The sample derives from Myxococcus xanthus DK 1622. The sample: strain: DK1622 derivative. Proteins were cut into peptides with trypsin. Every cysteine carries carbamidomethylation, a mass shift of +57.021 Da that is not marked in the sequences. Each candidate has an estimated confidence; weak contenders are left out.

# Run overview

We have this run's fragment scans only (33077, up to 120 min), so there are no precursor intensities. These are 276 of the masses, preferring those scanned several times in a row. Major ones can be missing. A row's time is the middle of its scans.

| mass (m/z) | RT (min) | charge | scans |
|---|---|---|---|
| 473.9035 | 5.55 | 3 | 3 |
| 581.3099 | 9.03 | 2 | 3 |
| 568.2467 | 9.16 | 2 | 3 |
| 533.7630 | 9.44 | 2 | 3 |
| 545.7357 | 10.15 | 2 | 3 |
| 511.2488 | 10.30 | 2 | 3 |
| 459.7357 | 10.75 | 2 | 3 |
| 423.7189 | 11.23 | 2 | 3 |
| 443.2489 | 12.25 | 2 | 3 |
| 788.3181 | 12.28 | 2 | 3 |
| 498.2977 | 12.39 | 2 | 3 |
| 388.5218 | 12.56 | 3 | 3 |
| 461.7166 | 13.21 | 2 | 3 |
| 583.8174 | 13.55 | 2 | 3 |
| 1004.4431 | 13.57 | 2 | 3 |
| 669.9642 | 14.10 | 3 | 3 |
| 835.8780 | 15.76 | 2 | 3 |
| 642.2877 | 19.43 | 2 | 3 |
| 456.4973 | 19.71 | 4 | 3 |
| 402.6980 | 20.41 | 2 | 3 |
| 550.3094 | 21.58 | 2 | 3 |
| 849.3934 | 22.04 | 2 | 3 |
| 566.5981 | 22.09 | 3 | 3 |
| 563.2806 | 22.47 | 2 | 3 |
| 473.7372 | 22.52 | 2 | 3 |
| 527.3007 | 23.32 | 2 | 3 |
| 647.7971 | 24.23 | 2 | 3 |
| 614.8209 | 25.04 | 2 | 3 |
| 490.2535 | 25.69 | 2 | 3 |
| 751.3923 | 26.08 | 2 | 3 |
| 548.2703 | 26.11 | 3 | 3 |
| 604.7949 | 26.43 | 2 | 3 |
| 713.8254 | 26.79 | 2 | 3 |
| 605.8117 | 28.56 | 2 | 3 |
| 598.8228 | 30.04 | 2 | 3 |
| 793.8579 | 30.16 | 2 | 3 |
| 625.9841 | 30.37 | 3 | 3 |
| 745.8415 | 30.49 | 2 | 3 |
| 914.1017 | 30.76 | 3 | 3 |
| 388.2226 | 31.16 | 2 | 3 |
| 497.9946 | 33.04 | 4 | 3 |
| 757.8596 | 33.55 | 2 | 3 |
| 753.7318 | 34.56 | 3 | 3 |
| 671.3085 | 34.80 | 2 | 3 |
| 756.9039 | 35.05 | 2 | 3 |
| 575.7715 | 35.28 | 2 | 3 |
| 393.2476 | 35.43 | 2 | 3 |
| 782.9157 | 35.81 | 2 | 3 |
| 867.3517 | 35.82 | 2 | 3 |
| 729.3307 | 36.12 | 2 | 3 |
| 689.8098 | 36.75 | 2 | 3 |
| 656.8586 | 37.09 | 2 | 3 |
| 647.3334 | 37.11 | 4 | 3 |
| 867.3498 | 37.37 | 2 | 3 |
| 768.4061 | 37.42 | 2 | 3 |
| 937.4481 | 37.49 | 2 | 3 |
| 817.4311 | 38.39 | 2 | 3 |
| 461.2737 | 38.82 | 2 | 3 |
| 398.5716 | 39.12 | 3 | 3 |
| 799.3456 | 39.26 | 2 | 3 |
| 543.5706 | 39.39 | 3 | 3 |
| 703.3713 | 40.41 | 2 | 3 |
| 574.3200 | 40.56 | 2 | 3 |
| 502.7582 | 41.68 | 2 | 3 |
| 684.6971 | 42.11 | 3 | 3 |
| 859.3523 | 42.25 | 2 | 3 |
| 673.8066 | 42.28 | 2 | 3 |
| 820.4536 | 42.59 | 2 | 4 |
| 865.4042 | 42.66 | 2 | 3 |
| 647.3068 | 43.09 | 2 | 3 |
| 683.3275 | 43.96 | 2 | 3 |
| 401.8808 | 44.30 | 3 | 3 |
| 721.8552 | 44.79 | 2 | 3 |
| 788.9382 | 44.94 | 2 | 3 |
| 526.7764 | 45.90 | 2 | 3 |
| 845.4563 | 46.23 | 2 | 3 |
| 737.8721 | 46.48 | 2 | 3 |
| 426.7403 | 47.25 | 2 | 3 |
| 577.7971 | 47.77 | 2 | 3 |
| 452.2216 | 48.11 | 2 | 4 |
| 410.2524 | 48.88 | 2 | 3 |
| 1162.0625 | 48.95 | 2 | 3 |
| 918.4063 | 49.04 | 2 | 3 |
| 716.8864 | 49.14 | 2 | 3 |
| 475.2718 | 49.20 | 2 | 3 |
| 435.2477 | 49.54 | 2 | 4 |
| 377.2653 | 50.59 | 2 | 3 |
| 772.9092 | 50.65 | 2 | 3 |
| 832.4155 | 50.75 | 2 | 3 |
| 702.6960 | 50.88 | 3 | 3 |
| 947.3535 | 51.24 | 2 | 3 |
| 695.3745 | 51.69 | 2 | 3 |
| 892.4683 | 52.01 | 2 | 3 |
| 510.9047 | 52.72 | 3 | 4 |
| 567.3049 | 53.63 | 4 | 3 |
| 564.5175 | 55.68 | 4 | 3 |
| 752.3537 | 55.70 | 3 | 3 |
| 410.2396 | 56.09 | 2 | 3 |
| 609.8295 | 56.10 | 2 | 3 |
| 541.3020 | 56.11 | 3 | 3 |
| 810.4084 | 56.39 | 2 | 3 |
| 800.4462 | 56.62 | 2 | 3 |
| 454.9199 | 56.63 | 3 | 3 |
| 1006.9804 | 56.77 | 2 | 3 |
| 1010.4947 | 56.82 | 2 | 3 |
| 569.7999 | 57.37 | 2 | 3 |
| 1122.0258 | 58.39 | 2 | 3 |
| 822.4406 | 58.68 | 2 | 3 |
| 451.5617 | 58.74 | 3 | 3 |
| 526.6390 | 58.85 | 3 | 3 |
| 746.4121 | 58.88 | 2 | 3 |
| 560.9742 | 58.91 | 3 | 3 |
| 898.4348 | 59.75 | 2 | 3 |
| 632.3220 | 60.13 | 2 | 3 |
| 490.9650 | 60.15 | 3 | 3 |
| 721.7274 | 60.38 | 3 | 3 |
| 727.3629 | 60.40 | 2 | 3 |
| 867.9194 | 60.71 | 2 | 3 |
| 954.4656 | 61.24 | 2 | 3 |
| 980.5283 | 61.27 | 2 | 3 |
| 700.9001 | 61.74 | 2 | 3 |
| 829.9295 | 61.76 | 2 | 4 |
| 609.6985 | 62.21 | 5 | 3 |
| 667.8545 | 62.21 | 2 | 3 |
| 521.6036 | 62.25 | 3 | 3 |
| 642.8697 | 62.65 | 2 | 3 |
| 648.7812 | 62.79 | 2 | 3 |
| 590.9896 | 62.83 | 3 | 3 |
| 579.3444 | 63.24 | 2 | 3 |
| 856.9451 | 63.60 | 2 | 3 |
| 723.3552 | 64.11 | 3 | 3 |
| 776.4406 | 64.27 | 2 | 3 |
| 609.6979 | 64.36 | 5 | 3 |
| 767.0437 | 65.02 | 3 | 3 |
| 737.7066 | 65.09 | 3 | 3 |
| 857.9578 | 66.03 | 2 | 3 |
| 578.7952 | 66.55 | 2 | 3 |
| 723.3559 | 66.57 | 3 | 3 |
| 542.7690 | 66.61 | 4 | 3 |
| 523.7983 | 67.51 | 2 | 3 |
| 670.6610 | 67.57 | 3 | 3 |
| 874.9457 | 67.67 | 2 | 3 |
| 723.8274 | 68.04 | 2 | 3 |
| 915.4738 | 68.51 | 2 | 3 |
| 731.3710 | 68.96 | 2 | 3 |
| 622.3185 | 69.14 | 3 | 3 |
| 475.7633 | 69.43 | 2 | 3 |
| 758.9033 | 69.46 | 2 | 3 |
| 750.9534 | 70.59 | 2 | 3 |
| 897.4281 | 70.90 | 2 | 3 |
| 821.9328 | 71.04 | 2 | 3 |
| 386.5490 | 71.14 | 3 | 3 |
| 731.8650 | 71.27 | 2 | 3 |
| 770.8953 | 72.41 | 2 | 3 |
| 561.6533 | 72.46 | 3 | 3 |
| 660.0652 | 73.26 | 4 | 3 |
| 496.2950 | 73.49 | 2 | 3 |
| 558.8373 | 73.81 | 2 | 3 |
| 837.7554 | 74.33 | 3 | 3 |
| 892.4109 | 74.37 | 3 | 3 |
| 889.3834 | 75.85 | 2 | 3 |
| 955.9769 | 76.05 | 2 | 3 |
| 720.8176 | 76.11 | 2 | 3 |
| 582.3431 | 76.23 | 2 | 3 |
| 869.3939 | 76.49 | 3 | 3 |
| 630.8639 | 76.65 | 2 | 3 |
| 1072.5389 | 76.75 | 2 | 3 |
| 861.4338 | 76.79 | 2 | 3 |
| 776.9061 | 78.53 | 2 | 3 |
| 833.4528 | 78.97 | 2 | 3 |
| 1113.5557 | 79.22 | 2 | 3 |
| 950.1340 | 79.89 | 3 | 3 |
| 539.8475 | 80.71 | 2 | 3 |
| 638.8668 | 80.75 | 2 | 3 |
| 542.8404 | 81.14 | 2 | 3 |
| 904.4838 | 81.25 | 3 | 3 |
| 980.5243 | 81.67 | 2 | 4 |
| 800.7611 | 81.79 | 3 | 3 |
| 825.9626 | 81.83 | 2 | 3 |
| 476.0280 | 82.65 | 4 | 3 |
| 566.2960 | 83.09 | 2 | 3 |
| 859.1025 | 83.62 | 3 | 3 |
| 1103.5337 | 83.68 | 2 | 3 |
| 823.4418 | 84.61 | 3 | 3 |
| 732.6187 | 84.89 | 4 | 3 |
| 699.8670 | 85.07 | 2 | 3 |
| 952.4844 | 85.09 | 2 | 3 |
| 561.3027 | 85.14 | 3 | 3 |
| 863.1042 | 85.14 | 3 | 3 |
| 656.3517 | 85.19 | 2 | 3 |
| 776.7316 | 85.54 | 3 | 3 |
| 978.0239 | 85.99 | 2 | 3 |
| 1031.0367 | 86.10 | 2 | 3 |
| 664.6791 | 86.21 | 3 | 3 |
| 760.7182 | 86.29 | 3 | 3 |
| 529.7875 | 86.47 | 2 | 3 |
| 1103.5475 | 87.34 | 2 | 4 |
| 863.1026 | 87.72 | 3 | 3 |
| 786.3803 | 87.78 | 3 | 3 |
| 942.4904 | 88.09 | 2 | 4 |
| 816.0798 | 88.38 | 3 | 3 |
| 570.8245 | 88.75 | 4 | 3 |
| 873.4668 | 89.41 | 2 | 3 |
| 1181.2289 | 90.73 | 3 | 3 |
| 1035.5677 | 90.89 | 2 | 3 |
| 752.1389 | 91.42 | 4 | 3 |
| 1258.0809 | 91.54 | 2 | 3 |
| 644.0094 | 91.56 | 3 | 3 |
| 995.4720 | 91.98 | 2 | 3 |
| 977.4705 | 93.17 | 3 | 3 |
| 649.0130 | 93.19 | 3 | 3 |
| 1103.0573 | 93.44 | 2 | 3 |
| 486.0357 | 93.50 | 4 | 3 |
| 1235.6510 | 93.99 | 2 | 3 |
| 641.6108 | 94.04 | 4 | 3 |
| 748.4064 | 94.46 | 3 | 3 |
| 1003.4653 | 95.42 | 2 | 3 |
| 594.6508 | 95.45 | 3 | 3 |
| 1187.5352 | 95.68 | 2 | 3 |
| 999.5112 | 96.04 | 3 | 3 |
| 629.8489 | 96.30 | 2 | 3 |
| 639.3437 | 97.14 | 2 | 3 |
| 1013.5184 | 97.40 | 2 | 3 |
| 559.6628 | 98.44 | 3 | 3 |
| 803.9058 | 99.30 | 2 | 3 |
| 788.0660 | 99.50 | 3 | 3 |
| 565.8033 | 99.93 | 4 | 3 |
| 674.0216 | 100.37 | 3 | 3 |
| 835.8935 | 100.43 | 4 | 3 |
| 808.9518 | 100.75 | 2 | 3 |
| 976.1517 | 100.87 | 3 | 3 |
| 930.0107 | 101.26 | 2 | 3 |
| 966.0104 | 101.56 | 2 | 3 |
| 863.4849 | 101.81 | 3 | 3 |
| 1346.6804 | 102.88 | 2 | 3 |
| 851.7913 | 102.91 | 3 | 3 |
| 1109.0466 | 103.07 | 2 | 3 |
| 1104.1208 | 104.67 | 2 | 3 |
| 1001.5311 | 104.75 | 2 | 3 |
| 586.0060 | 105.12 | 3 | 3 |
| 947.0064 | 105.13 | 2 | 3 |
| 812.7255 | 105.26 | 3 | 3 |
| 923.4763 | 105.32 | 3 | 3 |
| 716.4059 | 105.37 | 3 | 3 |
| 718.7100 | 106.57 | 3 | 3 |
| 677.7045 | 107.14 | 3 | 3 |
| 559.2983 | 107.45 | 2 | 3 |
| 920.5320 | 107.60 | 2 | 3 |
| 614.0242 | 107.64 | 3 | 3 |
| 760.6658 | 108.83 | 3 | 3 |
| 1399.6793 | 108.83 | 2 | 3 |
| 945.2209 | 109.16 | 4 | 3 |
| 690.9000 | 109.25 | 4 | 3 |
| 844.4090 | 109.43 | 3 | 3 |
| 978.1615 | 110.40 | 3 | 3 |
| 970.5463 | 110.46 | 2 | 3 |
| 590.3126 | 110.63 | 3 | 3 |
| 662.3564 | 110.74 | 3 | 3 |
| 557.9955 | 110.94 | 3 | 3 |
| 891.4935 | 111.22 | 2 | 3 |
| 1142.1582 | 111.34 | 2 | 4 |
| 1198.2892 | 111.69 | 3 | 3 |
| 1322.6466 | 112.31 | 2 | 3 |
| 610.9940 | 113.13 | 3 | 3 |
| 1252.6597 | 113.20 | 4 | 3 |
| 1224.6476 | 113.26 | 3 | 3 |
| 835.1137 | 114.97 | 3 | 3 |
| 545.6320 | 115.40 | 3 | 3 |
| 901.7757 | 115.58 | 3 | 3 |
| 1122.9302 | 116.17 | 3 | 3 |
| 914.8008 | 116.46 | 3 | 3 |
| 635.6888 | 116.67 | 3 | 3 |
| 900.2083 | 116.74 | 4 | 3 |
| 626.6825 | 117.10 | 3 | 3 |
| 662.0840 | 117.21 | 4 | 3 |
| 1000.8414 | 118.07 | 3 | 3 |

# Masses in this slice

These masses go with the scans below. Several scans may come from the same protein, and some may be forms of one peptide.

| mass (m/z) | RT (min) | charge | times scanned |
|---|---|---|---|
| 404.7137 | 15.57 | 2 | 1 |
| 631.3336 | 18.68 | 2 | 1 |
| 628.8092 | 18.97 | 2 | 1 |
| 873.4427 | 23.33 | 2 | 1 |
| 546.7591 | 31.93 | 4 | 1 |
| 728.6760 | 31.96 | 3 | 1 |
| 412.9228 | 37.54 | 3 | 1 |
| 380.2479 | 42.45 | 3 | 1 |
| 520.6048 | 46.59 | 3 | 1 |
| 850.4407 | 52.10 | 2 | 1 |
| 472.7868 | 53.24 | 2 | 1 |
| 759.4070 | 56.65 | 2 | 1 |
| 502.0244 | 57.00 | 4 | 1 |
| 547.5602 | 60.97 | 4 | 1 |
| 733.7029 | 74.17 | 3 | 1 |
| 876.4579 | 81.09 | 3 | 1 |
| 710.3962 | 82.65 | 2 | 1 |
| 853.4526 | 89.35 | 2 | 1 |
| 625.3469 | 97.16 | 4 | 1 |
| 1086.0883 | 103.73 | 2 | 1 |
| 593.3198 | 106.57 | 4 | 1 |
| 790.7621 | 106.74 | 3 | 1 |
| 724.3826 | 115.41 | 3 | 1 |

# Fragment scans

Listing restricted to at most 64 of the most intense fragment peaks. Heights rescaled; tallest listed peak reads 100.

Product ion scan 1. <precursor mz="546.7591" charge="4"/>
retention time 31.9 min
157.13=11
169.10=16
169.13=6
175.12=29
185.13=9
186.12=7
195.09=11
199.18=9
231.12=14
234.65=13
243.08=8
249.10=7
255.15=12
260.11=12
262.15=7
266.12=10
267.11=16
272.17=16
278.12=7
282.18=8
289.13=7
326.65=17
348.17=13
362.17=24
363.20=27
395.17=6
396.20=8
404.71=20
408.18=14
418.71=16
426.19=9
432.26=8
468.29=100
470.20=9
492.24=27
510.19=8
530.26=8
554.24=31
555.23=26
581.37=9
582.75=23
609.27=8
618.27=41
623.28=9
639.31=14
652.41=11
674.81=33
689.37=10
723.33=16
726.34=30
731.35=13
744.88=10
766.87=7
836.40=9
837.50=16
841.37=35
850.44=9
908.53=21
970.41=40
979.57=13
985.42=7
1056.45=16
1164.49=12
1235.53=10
Marked peaks: y1 (175.12), y2 (262.15), y3 (363.20), y4 (492.24), y5 (639.31), y6 (726.34), y7 (841.37), y8 (970.41), y9 2+ (554.24), y10 (1164.49), y10 2+ (582.75), y11 (1235.53), y11 2+ (618.27), y12 2+ (674.81), y13 2+ (731.35), y14 2+ (766.87), b2 (289.13), b3 (426.19), b4 (555.23), b4 2+ (278.12), b5 2+ (326.65), b6 (723.33), b6 2+ (362.17), b7 (836.40), b7 2+ (418.71), y11-H2O 2+ (609.27), b3-H2O (408.18), internal AL-CO (157.13), internal PA (169.10), internal AL (185.13), internal GH (195.09), internal HE-H2O (249.10), internal AGH (266.12), internal HE (267.11), internal PAL (282.18), internal AGHE (395.17)
First choice: CKHEPALLAGHEDSFETSR (confident)
Source protein: Teichoic acid biosynthesis protein (MXAN_1404, Q1DCG2)
Apparently also in the isolation window: MQSSSHAAGGAALPVPR [z=3] - b2 (260.11), y2 (272.17), y4 (468.29), y5 (581.37), y6 (652.41), y10 (908.53), y11 (979.57), b11 (985.42), b12 (1056.45)

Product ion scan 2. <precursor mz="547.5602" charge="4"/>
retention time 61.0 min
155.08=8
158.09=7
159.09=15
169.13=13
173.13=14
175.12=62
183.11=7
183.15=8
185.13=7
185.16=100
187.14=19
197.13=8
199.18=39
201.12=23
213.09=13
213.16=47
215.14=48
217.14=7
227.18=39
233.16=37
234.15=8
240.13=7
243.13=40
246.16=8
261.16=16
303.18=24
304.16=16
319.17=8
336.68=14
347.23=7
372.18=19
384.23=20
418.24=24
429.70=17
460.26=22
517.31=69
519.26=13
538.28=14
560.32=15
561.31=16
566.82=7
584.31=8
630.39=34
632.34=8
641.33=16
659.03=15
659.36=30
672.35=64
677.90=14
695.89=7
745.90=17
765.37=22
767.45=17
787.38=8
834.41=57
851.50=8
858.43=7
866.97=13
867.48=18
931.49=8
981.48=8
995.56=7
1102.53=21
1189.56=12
Marked peaks: y1 (175.12), y3 (319.17), y4 (418.24), y5 (517.31), y6 (630.39), y7 (767.45), y7 2+ (384.23), y9 (995.56), y10 2+ (566.82), y13 2+ (745.90), y15 2+ (866.97), y16 2+ (931.49), y17 3+ (659.03), b2 (213.16), y1-NH3 (158.09), a2 (185.16), internal LEE (372.18), y17 3+ isotope (659.36)
First choice: VLLEELTKEHEVHIVVSGR (confident)
Source protein: Teichoic acid biosynthesis protein (MXAN_1404, Q1DCG2)

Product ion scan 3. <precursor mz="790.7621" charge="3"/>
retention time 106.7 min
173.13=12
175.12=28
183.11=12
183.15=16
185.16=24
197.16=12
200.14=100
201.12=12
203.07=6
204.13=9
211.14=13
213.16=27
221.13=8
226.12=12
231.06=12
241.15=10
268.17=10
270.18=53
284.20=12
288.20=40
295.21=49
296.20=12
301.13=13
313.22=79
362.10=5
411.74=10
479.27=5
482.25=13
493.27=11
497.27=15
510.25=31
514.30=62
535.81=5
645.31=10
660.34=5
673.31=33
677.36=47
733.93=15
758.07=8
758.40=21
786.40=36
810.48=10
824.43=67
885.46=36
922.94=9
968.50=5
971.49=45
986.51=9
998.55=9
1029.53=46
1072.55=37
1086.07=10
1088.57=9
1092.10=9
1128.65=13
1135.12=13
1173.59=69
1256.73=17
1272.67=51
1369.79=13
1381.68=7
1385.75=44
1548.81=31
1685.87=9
Marked peaks: y1 (175.12), y2 (288.20), y4 (514.30), y5 (677.36), y6 (824.43), y7 (971.49), y8 (1072.55), y9 (1173.59), y10 (1272.67), y11 (1385.75), y12 (1548.81), y13 (1685.87), y17 2+ (1029.53), y18 2+ (1086.07), b2 (200.14), b3 (313.22), b8 2+ (411.74), b9 2+ (493.27), y4-NH3 (497.27), b2-NH3 (183.11), b3-H2O (295.21), b3-NH3 (296.20), b9-NH3 (968.50), internal VT-CO (173.13), internal LP-CO (183.15), internal LV-CO (185.16), internal VT (201.12), internal LP (211.14), internal LV (213.16), internal PGA (226.12), internal LPG (268.17), internal HY (301.13), internal PGAFH (510.25), internal PGAFHY (673.31)
First choice: AKLPGAFHYLVTTFFYPELR (confident)
Source protein: Teichoic acid biosynthesis protein (MXAN_1404, Q1DCG2)

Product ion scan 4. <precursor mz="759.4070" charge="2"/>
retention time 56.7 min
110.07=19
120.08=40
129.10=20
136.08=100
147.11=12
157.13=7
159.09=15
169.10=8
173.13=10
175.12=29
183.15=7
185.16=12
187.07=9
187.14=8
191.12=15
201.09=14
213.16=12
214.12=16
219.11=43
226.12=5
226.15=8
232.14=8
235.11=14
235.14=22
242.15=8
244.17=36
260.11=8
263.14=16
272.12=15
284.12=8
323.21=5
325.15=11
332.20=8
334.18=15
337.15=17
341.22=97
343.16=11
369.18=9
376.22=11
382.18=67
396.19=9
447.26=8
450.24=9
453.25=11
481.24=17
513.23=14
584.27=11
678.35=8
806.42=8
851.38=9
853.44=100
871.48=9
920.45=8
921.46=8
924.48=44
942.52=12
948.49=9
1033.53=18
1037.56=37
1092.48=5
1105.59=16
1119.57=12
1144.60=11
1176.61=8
Marked peaks: y1 (147.11), y2 (244.17), y3 (341.22), y8 (853.44), y9 (924.48), y10 (1037.56), b2 (219.11), b3 (382.18), b4 (481.24), b9 (948.49), y1-H2O (129.10), y2-H2O (226.15), y3-H2O (323.21), a2 (191.12), a4 (453.25), internal AP (169.10), internal VL-CO (185.16), internal GE (187.07), internal VL (213.16), internal QP (226.12), internal AY (235.11), internal YV-CO (235.14), internal YV (263.14), internal PGE (284.12), internal AYV (334.18), internal YVL (376.22), internal AYVL (447.26), internal PGETQ (513.23), F immonium (120.08), Y immonium (136.08)
First choice: FAYVLAPGETQPPK (confident)
Source protein: Peptidase, M24 (Methionyl aminopeptidase 1) family (MXAN_0764, Q1DE93)

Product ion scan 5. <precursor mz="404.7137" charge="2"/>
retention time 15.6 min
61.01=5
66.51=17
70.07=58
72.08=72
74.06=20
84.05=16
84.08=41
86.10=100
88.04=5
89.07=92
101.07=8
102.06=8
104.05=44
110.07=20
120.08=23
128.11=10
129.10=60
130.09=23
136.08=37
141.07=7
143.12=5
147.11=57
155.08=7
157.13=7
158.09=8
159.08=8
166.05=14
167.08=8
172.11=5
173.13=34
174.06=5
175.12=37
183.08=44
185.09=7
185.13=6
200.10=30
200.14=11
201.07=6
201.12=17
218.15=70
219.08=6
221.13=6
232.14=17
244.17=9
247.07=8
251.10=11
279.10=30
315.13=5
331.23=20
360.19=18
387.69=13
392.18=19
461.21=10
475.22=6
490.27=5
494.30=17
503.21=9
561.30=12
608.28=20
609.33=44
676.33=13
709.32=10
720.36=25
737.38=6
Marked peaks: y1 (147.11), y2 (218.15), y3 (331.23), y4 (494.30), y5 (609.33), y6 (737.38), b2 (200.10), b3 (315.13), y1-H2O (129.10), y1-NH3 (130.09), y2-H2O (200.14), y2-NH3 (201.12), y6-NH3 (720.36), y6-H2O 2+ (360.19), b2-NH3 (183.08), a2 (172.11), internal DYL (392.18), Q-NH3 immonium (84.05), K-NH3 immonium (84.08), L/I immonium (86.10), D immonium (88.04), Q immonium (101.07), Y immonium (136.08)
First choice: AQDYLAK (confident)
Source protein: Teichoic acid biosynthesis protein (MXAN_1404, Q1DCG2)

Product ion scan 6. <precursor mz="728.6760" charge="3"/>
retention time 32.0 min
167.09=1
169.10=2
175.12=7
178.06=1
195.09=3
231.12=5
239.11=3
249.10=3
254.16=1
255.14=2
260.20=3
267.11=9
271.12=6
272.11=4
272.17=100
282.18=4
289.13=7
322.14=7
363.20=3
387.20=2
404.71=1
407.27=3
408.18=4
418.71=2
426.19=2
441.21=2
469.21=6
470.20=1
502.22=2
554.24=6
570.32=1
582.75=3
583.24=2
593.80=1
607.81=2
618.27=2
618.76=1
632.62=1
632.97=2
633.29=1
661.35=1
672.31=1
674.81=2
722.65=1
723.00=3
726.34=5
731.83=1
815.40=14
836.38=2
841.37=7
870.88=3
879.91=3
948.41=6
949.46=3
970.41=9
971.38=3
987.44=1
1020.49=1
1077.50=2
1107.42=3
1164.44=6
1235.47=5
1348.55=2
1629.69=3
Same neutral mass as scan 1, at another charge and at about the same time. The peaks in common include that scan's y3, y6, y7, y8, y9 2+, y10 2+, y11 2+ and y12 2+.
Marked peaks: y1 (175.12), y3 (363.20), y6 (726.34), y7 (841.37), y8 (970.41), y9 2+ (554.24), y10 2+ (582.75), y11 2+ (618.27), y12 2+ (674.81), y15 2+ (815.40), y16 2+ (879.91), b2 (289.13), b3 (426.19), b7 2+ (418.71), b11 2+ (607.81), b2-H2O (271.12), b2-NH3 (272.11), b3-H2O (408.18), prec-NH3 3+ (723.00), internal PAL (282.18)
First choice: CKHEPALLAGHEDSFETSR (confident)
Source protein: Teichoic acid biosynthesis protein (MXAN_1404, Q1DCG2)

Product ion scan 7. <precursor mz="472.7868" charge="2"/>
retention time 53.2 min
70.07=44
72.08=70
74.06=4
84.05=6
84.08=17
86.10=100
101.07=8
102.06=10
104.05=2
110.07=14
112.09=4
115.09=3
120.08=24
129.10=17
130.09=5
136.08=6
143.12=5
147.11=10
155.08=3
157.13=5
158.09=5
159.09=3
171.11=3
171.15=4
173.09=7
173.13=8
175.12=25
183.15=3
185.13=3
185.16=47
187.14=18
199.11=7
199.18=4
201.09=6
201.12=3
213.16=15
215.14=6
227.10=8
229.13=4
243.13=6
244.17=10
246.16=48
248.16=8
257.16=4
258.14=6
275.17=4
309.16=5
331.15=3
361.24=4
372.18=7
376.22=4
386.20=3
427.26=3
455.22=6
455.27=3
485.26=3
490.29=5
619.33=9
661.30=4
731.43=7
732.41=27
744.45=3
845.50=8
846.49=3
Marked peaks: y1 (147.11), y2 (248.16), y3 (361.24), y4 (490.29), y5 (619.33), y6 (732.41), y7 (845.50), b2 (213.16), y1-H2O (129.10), y1-NH3 (130.09), a2 (185.16), internal LT-CO (187.14), internal LT (215.14), internal LE (243.13), internal LEE (372.18), internal LLEE (485.26), V immonium (72.08), T immonium (74.06), E-H2O immonium (84.05), K-NH3 immonium (84.08), L/I immonium (86.10), E immonium (102.06)
First choice: VLLEELTK (confident)
Source protein: Teichoic acid biosynthesis protein (MXAN_1404, Q1DCG2)

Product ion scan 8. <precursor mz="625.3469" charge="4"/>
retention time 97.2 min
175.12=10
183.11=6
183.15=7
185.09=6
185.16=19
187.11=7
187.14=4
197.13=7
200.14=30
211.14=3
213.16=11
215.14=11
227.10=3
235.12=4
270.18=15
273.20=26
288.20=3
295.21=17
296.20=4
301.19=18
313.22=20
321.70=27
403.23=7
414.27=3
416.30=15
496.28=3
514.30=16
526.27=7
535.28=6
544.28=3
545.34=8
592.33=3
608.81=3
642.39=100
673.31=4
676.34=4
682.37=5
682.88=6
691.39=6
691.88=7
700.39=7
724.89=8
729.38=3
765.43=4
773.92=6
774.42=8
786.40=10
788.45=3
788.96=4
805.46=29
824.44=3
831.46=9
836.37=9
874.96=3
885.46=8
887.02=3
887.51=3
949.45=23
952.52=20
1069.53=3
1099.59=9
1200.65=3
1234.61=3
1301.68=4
Relative to scan 3, this peptide measures about 128.09 Da heavier. The peaks in common include that scan's b2 and b3. Shifted by that mass: scan 3's y2 to 416.30 (y3 here), y4 to 642.39 (y5 here), y5 to 805.46 (y6 here), y6 to 952.52 (y7 here), y7 to 1099.59 (y8 here).
Marked peaks: y3 (416.30), y4 (545.34), y5 (642.39), y5 2+ (321.70), y6 (805.46), y6 2+ (403.23), y7 (952.52), y8 (1099.59), y9 (1200.65), y10 (1301.68), y18 3+ (729.38), b2 (200.14), b3 (313.22), b13 2+ (700.39), b14 2+ (773.92), b2-NH3 (183.11), b3-H2O (295.21), b3-NH3 (296.20), b4-NH3 2+ (197.13), b13-H2O 2+ (691.39), b13-NH3 2+ (691.88), internal LP-CO (183.15), internal LV-CO (185.16), internal LP (211.14), internal LV (213.16), internal PE (227.10), internal PGAFHY (673.31), b14 2+ isotope (774.42)
First choice: AKLPGAFHYLVTTFFYPELRK (confident)
Source protein: Teichoic acid biosynthesis protein (MXAN_1404, Q1DCG2)

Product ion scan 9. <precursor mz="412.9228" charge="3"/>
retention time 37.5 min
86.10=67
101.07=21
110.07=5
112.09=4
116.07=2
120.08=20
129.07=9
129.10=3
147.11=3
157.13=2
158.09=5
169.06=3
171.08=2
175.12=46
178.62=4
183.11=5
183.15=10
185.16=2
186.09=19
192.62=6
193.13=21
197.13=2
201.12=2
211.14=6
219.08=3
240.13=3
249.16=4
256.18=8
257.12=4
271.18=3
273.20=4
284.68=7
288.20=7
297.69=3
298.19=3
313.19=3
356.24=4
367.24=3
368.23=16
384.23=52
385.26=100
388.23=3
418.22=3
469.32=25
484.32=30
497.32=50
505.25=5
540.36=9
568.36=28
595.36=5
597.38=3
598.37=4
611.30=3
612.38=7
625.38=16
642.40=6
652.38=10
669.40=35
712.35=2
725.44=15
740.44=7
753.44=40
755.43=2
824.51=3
Marked peaks: y1 (175.12), y2 (288.20), y3 (385.26), y3 2+ (193.13), y4 (484.32), y5 (612.38), y6 (669.40), y7 (740.44), b2 (256.18), b3 (384.23), b3 2+ (192.62), b4 (497.32), b4 2+ (249.16), b5 (568.36), b5 2+ (284.68), b6 (625.38), b6 2+ (313.19), b7 (753.44), y1-NH3 (158.09), y2-NH3 (271.18), y3-H2O (367.24), y3-NH3 (368.23), y5-NH3 (595.36), y6-NH3 (652.38), b2-NH3 2+ (120.08), a3 (356.24), a4 (469.32), a5 (540.36), a6 (597.38), a7 (725.44), internal AG (129.07), internal PL-CO (183.15), internal GQ (186.09), internal VP (197.13), internal PL (211.14), internal AGQ (257.12), L/I immonium (86.10), Q immonium (101.07), R-NH3 immonium (112.09)
First choice: RVQLAGQVPLR (confident)
Source protein: Uncharacterized protein (MXAN_5685, Q1D0K0)

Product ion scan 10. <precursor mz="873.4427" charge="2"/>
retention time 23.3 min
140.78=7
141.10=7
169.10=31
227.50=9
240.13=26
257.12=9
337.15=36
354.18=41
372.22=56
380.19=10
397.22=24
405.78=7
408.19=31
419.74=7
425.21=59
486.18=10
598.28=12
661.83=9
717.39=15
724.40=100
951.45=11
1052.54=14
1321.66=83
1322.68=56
Marked peaks: y3 (372.22), y7 (724.40), y11 (1052.54), y14 (1321.66), b2 (169.10), b3 (240.13), b4 (354.18), b5 (425.21), b11 (951.45), b4-NH3 (337.15), b5-NH3 (408.19), a2 (141.10), a5 (397.22), internal AAN (257.12)
First choice: PAANAPTAGAEAPPSAPQK (probable)

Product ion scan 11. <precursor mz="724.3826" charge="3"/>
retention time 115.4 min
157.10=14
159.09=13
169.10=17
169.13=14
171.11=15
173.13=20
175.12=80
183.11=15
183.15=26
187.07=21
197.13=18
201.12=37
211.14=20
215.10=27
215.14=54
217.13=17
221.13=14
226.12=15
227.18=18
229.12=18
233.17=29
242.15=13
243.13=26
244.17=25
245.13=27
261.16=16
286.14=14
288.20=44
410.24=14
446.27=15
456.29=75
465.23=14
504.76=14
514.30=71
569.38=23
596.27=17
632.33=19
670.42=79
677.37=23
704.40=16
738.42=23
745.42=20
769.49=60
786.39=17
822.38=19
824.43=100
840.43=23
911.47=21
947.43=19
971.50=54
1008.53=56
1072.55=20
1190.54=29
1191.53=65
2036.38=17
Against scan 3, the neutral mass is about 199.14 Da lighter. Recurring here: that scan's y1, y2, y4, y5, y6, y7 and y8.
Marked peaks: y1 (175.12), y2 (288.20), y4 (514.30), y5 (677.37), y6 (824.43), y7 (971.50), y8 (1072.55), b2 (211.14), b7 (786.39), a2 (183.15), internal PGA (226.12)
First choice: LPGAFHYLVTTFFYPELR (confident)
Source protein: Teichoic acid biosynthesis protein (MXAN_1404, Q1DCG2)

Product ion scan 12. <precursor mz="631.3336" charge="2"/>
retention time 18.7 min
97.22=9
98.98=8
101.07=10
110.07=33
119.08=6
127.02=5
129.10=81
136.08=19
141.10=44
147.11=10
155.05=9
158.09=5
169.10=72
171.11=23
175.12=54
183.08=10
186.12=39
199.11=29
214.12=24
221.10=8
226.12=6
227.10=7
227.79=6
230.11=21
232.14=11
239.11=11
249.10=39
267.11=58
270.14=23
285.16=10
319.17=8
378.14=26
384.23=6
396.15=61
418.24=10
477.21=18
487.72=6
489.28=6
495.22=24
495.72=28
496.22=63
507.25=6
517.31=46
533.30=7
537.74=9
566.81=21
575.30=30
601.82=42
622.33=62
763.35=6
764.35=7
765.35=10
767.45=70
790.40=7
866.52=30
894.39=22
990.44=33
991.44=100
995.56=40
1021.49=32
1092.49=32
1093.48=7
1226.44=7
Against scan 2, this peptide measures about 925.56 Da lighter. Shared peaks include that scan's y1, y3, y4, y5, y7, y7 2+, y9 and y10 2+.
Marked peaks: y1 (175.12), y2 (232.14), y3 (319.17), y4 (418.24), y5 (517.31), y7 (767.45), y7 2+ (384.23), y8 (866.52), y9 (995.56), y10 2+ (566.81), b2 (267.11), b3 (396.15), b4 (495.22), y1-NH3 (158.09), y9-H2O 2+ (489.28), b2-H2O (249.10), b3-H2O (378.14), b4-H2O (477.21), a2 (239.11), prec-H2O 2+ (622.33), H immonium (110.07)
First choice: EHEVHIVVSGR (confident)
Source protein: Teichoic acid biosynthesis protein (MXAN_1404, Q1DCG2)

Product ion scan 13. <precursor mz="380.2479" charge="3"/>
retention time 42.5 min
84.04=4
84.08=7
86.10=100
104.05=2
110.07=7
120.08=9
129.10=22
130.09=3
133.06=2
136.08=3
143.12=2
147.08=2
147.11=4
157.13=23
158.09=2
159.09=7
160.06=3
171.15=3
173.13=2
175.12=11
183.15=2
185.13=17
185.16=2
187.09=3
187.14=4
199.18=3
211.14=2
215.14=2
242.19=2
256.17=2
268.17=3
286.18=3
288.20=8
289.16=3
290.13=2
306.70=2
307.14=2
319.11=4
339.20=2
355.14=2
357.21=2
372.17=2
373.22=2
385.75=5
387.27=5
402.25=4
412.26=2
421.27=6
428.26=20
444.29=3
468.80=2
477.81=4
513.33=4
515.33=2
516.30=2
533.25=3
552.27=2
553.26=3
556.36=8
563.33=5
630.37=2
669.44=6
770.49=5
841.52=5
Marked peaks: y1 (175.12), y4 (428.26), y5 (556.36), y6 (669.44), y7 (770.49), y7 2+ (385.75), y8 (841.52), y8 2+ (421.27), y9 2+ (477.81), y10 2+ (513.33), b2 (185.13), y1-NH3 (158.09), y8-H2O 2+ (412.26), y9-H2O 2+ (468.80), a2 (157.13), internal TL-CO (187.14), internal TL (215.14), internal LK (242.19), internal ALA (256.17), internal LAT-H2O (268.17), internal LAT (286.18), internal ALAT (357.21), K-NH3 immonium (84.08), L/I immonium (86.10)
First choice: IALATLKPGVR (confident)
Source protein: Peptidase, M24 (Methionyl aminopeptidase 1) family (MXAN_0764, Q1DE93)

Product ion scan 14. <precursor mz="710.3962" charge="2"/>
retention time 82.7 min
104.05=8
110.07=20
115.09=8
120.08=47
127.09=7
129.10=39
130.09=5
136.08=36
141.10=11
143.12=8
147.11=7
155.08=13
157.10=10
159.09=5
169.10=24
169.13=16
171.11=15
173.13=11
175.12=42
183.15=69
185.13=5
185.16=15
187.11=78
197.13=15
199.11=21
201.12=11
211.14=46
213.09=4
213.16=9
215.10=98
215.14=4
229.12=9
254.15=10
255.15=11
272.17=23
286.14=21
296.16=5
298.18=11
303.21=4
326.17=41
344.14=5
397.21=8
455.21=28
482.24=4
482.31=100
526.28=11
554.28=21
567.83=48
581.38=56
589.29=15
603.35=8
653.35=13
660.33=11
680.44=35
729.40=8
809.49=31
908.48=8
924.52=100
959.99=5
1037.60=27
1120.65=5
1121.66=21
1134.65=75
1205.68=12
Marked peaks: y1 (175.12), y2 (272.17), y4 (482.31), y5 (581.38), y6 (680.44), y7 (809.49), y8 (924.52), y9 (1037.60), y10 (1134.65), y10 2+ (567.83), y11 (1205.68), y11 2+ (603.35), b2 (215.10), b3 (286.14), y2-NH3 (255.15), a2 (187.11), internal AP-CO (141.10), internal VA-CO (143.12), internal AP (169.10), internal VP-CO (169.13), internal VA (171.11), internal PL-CO (183.15), internal VP (197.13), internal LD-CO (201.12), internal PL (211.14), internal LD (229.12), internal PLD (326.17), internal DEV (344.14), internal APLD (397.21), internal PLDE (455.21), internal PLDEV (554.28), internal PLDEVV (653.35)
First choice: DVAPLDEVVPLPR (confident)
Source protein: Peptidase, M24 (Methionyl aminopeptidase 1) family (MXAN_0764, Q1DE93)

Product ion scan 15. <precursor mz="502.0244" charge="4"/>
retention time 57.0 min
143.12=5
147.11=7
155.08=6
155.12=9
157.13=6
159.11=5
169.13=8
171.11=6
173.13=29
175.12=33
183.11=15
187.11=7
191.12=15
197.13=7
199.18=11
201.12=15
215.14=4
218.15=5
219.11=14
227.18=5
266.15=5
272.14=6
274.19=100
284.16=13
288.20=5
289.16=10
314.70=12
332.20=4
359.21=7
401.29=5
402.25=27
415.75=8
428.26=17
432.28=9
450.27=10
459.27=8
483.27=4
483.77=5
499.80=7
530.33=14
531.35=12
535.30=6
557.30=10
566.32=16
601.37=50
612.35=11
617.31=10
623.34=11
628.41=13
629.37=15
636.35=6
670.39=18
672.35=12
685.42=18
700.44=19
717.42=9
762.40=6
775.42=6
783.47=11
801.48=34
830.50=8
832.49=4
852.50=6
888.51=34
Marked peaks: y1 (175.12), y2 (289.16), y3 (402.25), y5 (629.37), b6 (717.42), b6 2+ (359.21), b7 (830.50), b7 2+ (415.75), b8 2+ (459.27), b10 2+ (566.32), b11 2+ (623.34), y2-NH3 (272.14), y5-NH3 (612.35), b8-H2O 2+ (450.27), b9-H2O 2+ (499.80)
First choice: NHRLPVISVDNMQVINR (confident)
Source protein: Teichoic acid biosynthesis protein (MXAN_1404, Q1DCG2)
Apparently also in the isolation window: ISTVAELIR [z=2] - b2 (201.12), y2 (288.20), y3 (401.29), y4 (530.33), y5 (601.37), y6 (700.44), y7 (801.48), y8 (888.51)

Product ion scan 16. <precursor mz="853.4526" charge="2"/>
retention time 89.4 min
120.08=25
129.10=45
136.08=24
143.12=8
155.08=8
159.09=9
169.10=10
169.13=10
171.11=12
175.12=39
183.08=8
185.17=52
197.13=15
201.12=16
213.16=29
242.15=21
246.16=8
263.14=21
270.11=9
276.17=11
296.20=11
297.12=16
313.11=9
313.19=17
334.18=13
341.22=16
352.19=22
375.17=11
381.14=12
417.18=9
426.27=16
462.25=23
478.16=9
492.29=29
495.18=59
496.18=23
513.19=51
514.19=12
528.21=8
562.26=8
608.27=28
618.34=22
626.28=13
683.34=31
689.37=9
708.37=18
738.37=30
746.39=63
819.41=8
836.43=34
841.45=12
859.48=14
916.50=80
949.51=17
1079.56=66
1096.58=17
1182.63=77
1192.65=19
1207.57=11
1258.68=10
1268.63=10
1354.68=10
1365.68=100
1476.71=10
Marked peaks: y1 (175.12), y4 (492.29), y6 (708.37), y7 (836.43), y8 (949.51), y9 (1096.58), y11 (1268.63), y12 (1365.68), y12 2+ (683.34), b2 (213.16), b3 (341.22), y13-NH3 (1476.71), y13-H2O 2+ (738.37), a2 (185.17), internal PGD (270.11), internal PGDF (417.18), F immonium (120.08)
First choice: VIQPGDFIQTDFGIR (confident)
Source protein: Peptidase, M24 (Methionyl aminopeptidase 1) family (MXAN_0764, Q1DE93)

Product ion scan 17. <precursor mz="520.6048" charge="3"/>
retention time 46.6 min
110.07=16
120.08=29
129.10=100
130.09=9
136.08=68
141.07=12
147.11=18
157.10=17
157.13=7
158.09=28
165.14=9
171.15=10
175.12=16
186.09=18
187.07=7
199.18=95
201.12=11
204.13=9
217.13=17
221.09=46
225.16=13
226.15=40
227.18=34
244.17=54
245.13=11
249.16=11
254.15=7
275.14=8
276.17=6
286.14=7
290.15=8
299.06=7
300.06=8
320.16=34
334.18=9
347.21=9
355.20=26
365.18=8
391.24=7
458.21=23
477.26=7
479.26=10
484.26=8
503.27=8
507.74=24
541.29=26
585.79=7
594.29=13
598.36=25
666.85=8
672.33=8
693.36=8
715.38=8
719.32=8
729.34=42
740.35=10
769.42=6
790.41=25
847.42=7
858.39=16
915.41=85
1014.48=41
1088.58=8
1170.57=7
Marked peaks: y1 (175.12), y2 (276.17), y3 (347.21), y4 (484.26), y5 (541.29), y6 (672.33), y7 (729.34), y7 2+ (365.18), y8 (858.39), y9 (915.41), y9 2+ (458.21), y10 (1014.48), y10 2+ (507.74), y12 (1170.57), y12 2+ (585.79), b2 (227.18), y1-NH3 (158.09), a2 (199.18), internal GV-CO (129.10), internal GV (157.10), internal GE (187.07), internal YG (221.09), internal VGE (286.14), internal YGV (320.16), internal LYG (334.18), H immonium (110.07), Y immonium (136.08)
First choice: ILYGVVGEGMGHATR (confident)
Source protein: Teichoic acid biosynthesis protein (MXAN_1404, Q1DCG2)

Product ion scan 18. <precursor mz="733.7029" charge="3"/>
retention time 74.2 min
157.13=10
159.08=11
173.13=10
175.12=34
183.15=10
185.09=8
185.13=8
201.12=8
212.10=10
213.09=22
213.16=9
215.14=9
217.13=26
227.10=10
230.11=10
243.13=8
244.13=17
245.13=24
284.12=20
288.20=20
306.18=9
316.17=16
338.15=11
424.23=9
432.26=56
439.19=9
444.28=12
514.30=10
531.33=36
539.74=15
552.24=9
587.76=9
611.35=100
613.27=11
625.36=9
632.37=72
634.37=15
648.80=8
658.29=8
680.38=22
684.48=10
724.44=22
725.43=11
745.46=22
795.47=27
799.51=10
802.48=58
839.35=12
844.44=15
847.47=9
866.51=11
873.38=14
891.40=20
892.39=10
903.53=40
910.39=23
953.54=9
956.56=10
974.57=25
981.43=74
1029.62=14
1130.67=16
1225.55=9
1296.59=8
Marked peaks: y1 (175.12), y2 (288.20), y4 (432.26), y5 (531.33), y6 (632.37), y7 (745.46), y8 (802.48), y9 (903.53), y10 (974.57), b8 (839.35), b9 (910.39), b10 (981.43), b11 2+ (539.74), b12 (1225.55), b13 (1296.59), b13 2+ (648.80), y5-NH3 (514.30), y10-H2O (956.56), b9-H2O (892.39), internal SA (159.08), internal TV-CO (173.13), internal TV (201.12), internal ATG-H2O (212.10), internal LT (215.14), internal PF-CO (217.13), internal ATG (230.11), internal EL (243.13), internal VGS (244.13), internal PF (245.13), internal APF (316.17), internal HEA (338.15)
First choice: GSADELHEAAPFATGLTVGSLR (confident)
Source protein: Encapsulin nanocompartment cargo protein EncD (encD, Q1D9P3)

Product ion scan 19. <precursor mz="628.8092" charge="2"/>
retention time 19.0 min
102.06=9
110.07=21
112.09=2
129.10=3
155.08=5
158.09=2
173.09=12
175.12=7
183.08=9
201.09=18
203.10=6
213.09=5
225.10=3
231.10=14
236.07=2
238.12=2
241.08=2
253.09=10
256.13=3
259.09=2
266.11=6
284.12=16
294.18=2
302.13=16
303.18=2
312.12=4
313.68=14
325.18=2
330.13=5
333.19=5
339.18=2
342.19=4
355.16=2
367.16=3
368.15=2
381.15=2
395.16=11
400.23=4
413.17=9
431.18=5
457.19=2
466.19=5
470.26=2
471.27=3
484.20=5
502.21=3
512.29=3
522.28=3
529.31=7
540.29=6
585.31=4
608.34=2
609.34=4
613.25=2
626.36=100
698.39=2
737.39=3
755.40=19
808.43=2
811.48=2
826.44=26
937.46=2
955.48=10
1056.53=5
Marked peaks: y1 (175.12), y3 (333.19), y5 (529.31), y6 (626.36), y6 2+ (313.68), y7 (755.40), y8 (826.44), y9 (955.48), y10 (1056.53), b2 (201.09), b3 (302.13), b4 (431.18), b5 (502.21), y1-NH3 (158.09), y6-NH3 (609.34), y7-H2O (737.39), y8-H2O (808.43), b2-H2O (183.08), b3-H2O (284.12), b4-H2O (413.17), b5-H2O (484.20), b6-H2O (613.25), a1 (102.06), a2 (173.09), internal TE-CO (203.10), internal TE-H2O (213.09), internal TE (231.10), internal PPV (294.18), internal EAE-H2O (312.12), internal EAE (330.13), R-NH3 immonium (112.09)
First choice: EATEAEPPVSAR (confident)
Source protein: DNA-binding protein AsgB (asgB, Q1D899)

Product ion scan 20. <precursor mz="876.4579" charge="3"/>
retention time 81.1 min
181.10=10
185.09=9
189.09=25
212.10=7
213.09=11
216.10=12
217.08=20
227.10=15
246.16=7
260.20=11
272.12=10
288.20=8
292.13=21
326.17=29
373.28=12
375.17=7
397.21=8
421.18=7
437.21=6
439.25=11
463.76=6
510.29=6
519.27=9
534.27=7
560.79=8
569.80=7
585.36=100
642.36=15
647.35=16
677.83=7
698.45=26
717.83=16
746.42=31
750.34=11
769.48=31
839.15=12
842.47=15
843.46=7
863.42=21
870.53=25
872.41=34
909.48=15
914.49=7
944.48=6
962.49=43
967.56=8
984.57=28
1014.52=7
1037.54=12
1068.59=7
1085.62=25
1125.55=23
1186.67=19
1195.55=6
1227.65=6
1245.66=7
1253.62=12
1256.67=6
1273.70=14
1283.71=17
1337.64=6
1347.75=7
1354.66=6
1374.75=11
Marked peaks: y2 (260.20), y3 (373.28), y5 (585.36), y6 (698.45), y7 (769.48), y8 (870.53), y9 (984.57), y10 (1085.62), y11 (1186.67), y12 (1273.70), y13 (1374.75), b2 (217.08), b7 (750.34), b8 (863.42), b9 (962.49), b10 (1125.55), b11 (1253.62), b12 (1354.66), b12 2+ (677.83), y10-NH3 (1068.59), y12-NH3 (1256.67), b9-H2O (944.48), b12-NH3 (1337.64), a2 (189.09), internal PD-CO (185.09), internal PD (213.09), internal TN (216.10), internal EP (227.10), internal YQ (292.13), internal LPD (326.17), internal ALPD (397.21), internal PGEH (421.18), internal GEHL (437.21), internal LPDI (439.25), internal PGEHL (534.27), internal PGEHLL (647.35)
First choice: SEPGEHLLVYQTSTTNTALPDILK (confident)
Source protein: Teichoic acid biosynthesis protein (MXAN_1404, Q1DCG2)

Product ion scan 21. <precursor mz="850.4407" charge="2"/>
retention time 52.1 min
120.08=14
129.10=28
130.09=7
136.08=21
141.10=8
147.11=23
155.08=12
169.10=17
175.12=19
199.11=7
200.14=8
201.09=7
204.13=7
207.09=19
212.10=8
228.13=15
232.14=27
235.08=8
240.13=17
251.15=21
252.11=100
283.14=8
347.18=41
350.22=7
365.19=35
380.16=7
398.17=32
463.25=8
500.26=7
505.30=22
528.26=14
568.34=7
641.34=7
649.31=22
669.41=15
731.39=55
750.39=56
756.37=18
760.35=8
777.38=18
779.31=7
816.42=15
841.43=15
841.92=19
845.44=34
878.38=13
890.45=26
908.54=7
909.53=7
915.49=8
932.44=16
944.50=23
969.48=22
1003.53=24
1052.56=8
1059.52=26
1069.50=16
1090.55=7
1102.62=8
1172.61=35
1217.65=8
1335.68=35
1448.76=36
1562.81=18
Marked peaks: y1 (147.11), y5 (505.30), y7 (731.39), y8 (845.44), y9 (944.50), y11 (1172.61), y12 (1335.68), y13 (1448.76), y14 (1562.81), b2 (252.11), b3 (365.19), b4 (528.26), b5 (641.34), b6 (756.37), b8 (969.48), b14 2+ (777.38), y1-H2O (129.10), y1-NH3 (130.09), b2-NH3 (235.08), b3-H2O (347.18), a4 (500.26), prec-H2O 2+ (841.43), prec-NH3 2+ (841.92), internal NL-CO (200.14), internal NP (212.10), internal NL (228.13), Y immonium (136.08)
First choice: HNLYLDVNPETGSIK (probable)
Source protein: DNA-binding protein AsgB (asgB, Q1D899)

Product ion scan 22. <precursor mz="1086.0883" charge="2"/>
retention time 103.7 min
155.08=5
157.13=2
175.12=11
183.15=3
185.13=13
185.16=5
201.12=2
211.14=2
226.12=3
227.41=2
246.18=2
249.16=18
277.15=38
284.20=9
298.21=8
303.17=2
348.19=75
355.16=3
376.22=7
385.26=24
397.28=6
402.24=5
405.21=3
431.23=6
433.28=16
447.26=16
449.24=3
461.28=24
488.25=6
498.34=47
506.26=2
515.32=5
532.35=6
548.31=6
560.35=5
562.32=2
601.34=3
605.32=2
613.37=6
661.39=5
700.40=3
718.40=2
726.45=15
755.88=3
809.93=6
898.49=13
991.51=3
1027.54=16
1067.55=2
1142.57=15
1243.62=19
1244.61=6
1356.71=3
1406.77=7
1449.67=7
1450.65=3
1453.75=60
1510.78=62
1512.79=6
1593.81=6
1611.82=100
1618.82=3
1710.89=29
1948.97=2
Marked peaks: y1 (175.12), y3 (385.26), y4 (498.34), y5 (613.37), y6 (726.45), y8 (898.49), y9 (1027.54), y10 (1142.57), y11 (1243.62), y12 (1356.71), y13 (1453.75), y14 (1510.78), y14 2+ (755.88), y15 (1611.82), y16 (1710.89), b2 (277.15), b3 (348.19), b4 (461.28), b5 (560.35), b6 (661.39), y15-H2O (1593.81), b7-H2O (700.40), a2 (249.16), a4 (433.28), a5 (532.35), internal GP (155.08), internal LA-CO (157.13), internal PL-CO (183.15), internal LA (185.13), internal VT (201.12), internal PL (211.14), internal ALV (284.20), internal LAL (298.21), internal LALV (397.28)
First choice: YLALVTGPLTDEGDIDLPLR (confident)
Source protein: Pseudouridine synthase (MXAN_2548, Q1D9A6)

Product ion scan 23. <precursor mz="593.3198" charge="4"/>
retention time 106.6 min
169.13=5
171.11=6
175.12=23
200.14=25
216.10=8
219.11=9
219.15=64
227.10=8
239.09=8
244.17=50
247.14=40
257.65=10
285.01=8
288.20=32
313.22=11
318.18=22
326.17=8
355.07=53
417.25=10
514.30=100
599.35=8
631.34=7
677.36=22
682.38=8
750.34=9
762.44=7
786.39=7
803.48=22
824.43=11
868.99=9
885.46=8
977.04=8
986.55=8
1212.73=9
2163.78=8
Same neutral mass as scan 3, at another charge and at about the same time. The peaks in common include scan 3's b2, b3, y1, y2, y4, y5 and y6.
Marked peaks: y1 (175.12), y2 (288.20), y3 (417.25), y4 (514.30), y4 2+ (257.65), y5 (677.36), y6 (824.43), b2 (200.14), b3 (313.22), b11 2+ (599.35)
First choice: AKLPGAFHYLVTTFFYPELR (probable)
Source protein: Teichoic acid biosynthesis protein (MXAN_1404, Q1DCG2)

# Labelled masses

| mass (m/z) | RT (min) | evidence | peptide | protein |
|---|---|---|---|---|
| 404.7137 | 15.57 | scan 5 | AQDYLAK | Teichoic acid biosynthesis protein (Q1DCG2) |
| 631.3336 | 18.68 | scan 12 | EHEVHIVVSGR | Teichoic acid biosynthesis protein (Q1DCG2) |
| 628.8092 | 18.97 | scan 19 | EATEAEPPVSAR | asgB |
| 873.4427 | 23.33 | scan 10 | PAANAPTAGAEAPPSAPQK | - |
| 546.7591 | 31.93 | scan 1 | CKHEPALLAGHEDSFETSR | Teichoic acid biosynthesis protein (Q1DCG2) |
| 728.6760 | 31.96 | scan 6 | CKHEPALLAGHEDSFETSR | Teichoic acid biosynthesis protein (Q1DCG2) |
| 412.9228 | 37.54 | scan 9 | RVQLAGQVPLR | Uncharacterized protein (Q1D0K0) |
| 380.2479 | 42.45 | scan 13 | IALATLKPGVR | Peptidase, M24 (Methionyl aminopeptidase 1) family (Q1DE93) |
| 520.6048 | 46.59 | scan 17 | ILYGVVGEGMGHATR | Teichoic acid biosynthesis protein (Q1DCG2) |
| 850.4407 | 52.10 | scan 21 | HNLYLDVNPETGSIK | asgB |
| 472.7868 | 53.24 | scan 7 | VLLEELTK | Teichoic acid biosynthesis protein (Q1DCG2) |
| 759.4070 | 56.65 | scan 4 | FAYVLAPGETQPPK | Peptidase, M24 (Methionyl aminopeptidase 1) family (Q1DE93) |
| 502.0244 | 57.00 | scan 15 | NHRLPVISVDNMQVINR | Teichoic acid biosynthesis protein (Q1DCG2) |
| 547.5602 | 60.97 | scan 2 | VLLEELTKEHEVHIVVSGR | Teichoic acid biosynthesis protein (Q1DCG2) |
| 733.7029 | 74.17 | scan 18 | GSADELHEAAPFATGLTVGSLR | encD |
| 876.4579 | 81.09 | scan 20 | SEPGEHLLVYQTSTTNTALPDILK | Teichoic acid biosynthesis protein (Q1DCG2) |
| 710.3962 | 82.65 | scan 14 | DVAPLDEVVPLPR | Peptidase, M24 (Methionyl aminopeptidase 1) family (Q1DE93) |
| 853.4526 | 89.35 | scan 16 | VIQPGDFIQTDFGIR | Peptidase, M24 (Methionyl aminopeptidase 1) family (Q1DE93) |
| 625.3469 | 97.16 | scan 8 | AKLPGAFHYLVTTFFYPELRK | Teichoic acid biosynthesis protein (Q1DCG2) |
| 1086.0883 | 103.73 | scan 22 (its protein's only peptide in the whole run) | YLALVTGPLTDEGDIDLPLR | Pseudouridine synthase (Q1D9A6) (rests on one peptide) |
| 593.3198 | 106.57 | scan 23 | AKLPGAFHYLVTTFFYPELR | Teichoic acid biosynthesis protein (Q1DCG2) |
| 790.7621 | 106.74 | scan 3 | AKLPGAFHYLVTTFFYPELR | Teichoic acid biosynthesis protein (Q1DCG2) |
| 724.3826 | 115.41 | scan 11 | LPGAFHYLVTTFFYPELR | Teichoic acid biosynthesis protein (Q1DCG2) |

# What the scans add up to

- Scans 1, 2, 3, 5, 6, 7, 8, 11, 12, 15, 17, 20 and 23: 11 peptides of Teichoic acid biosynthesis protein (MXAN_1404, Q1DCG2). These scans cover residues 3-17, 20-45, 115-150, 155-175 and 194-217 of its 365 residues.
- Scans 4, 13, 14 and 16: 4 peptides of Peptidase, M24 (Methionyl aminopeptidase 1) family (MXAN_0764, Q1DE93). These scans cover residues 148-160, 304-318, 330-343 and 358-368 of its 485 residues.
- Scans 19 and 21: 2 peptides of DNA-binding protein AsgB (asgB, Q1D899). These scans cover residues 82-96 and 150-161 of its 163 residues.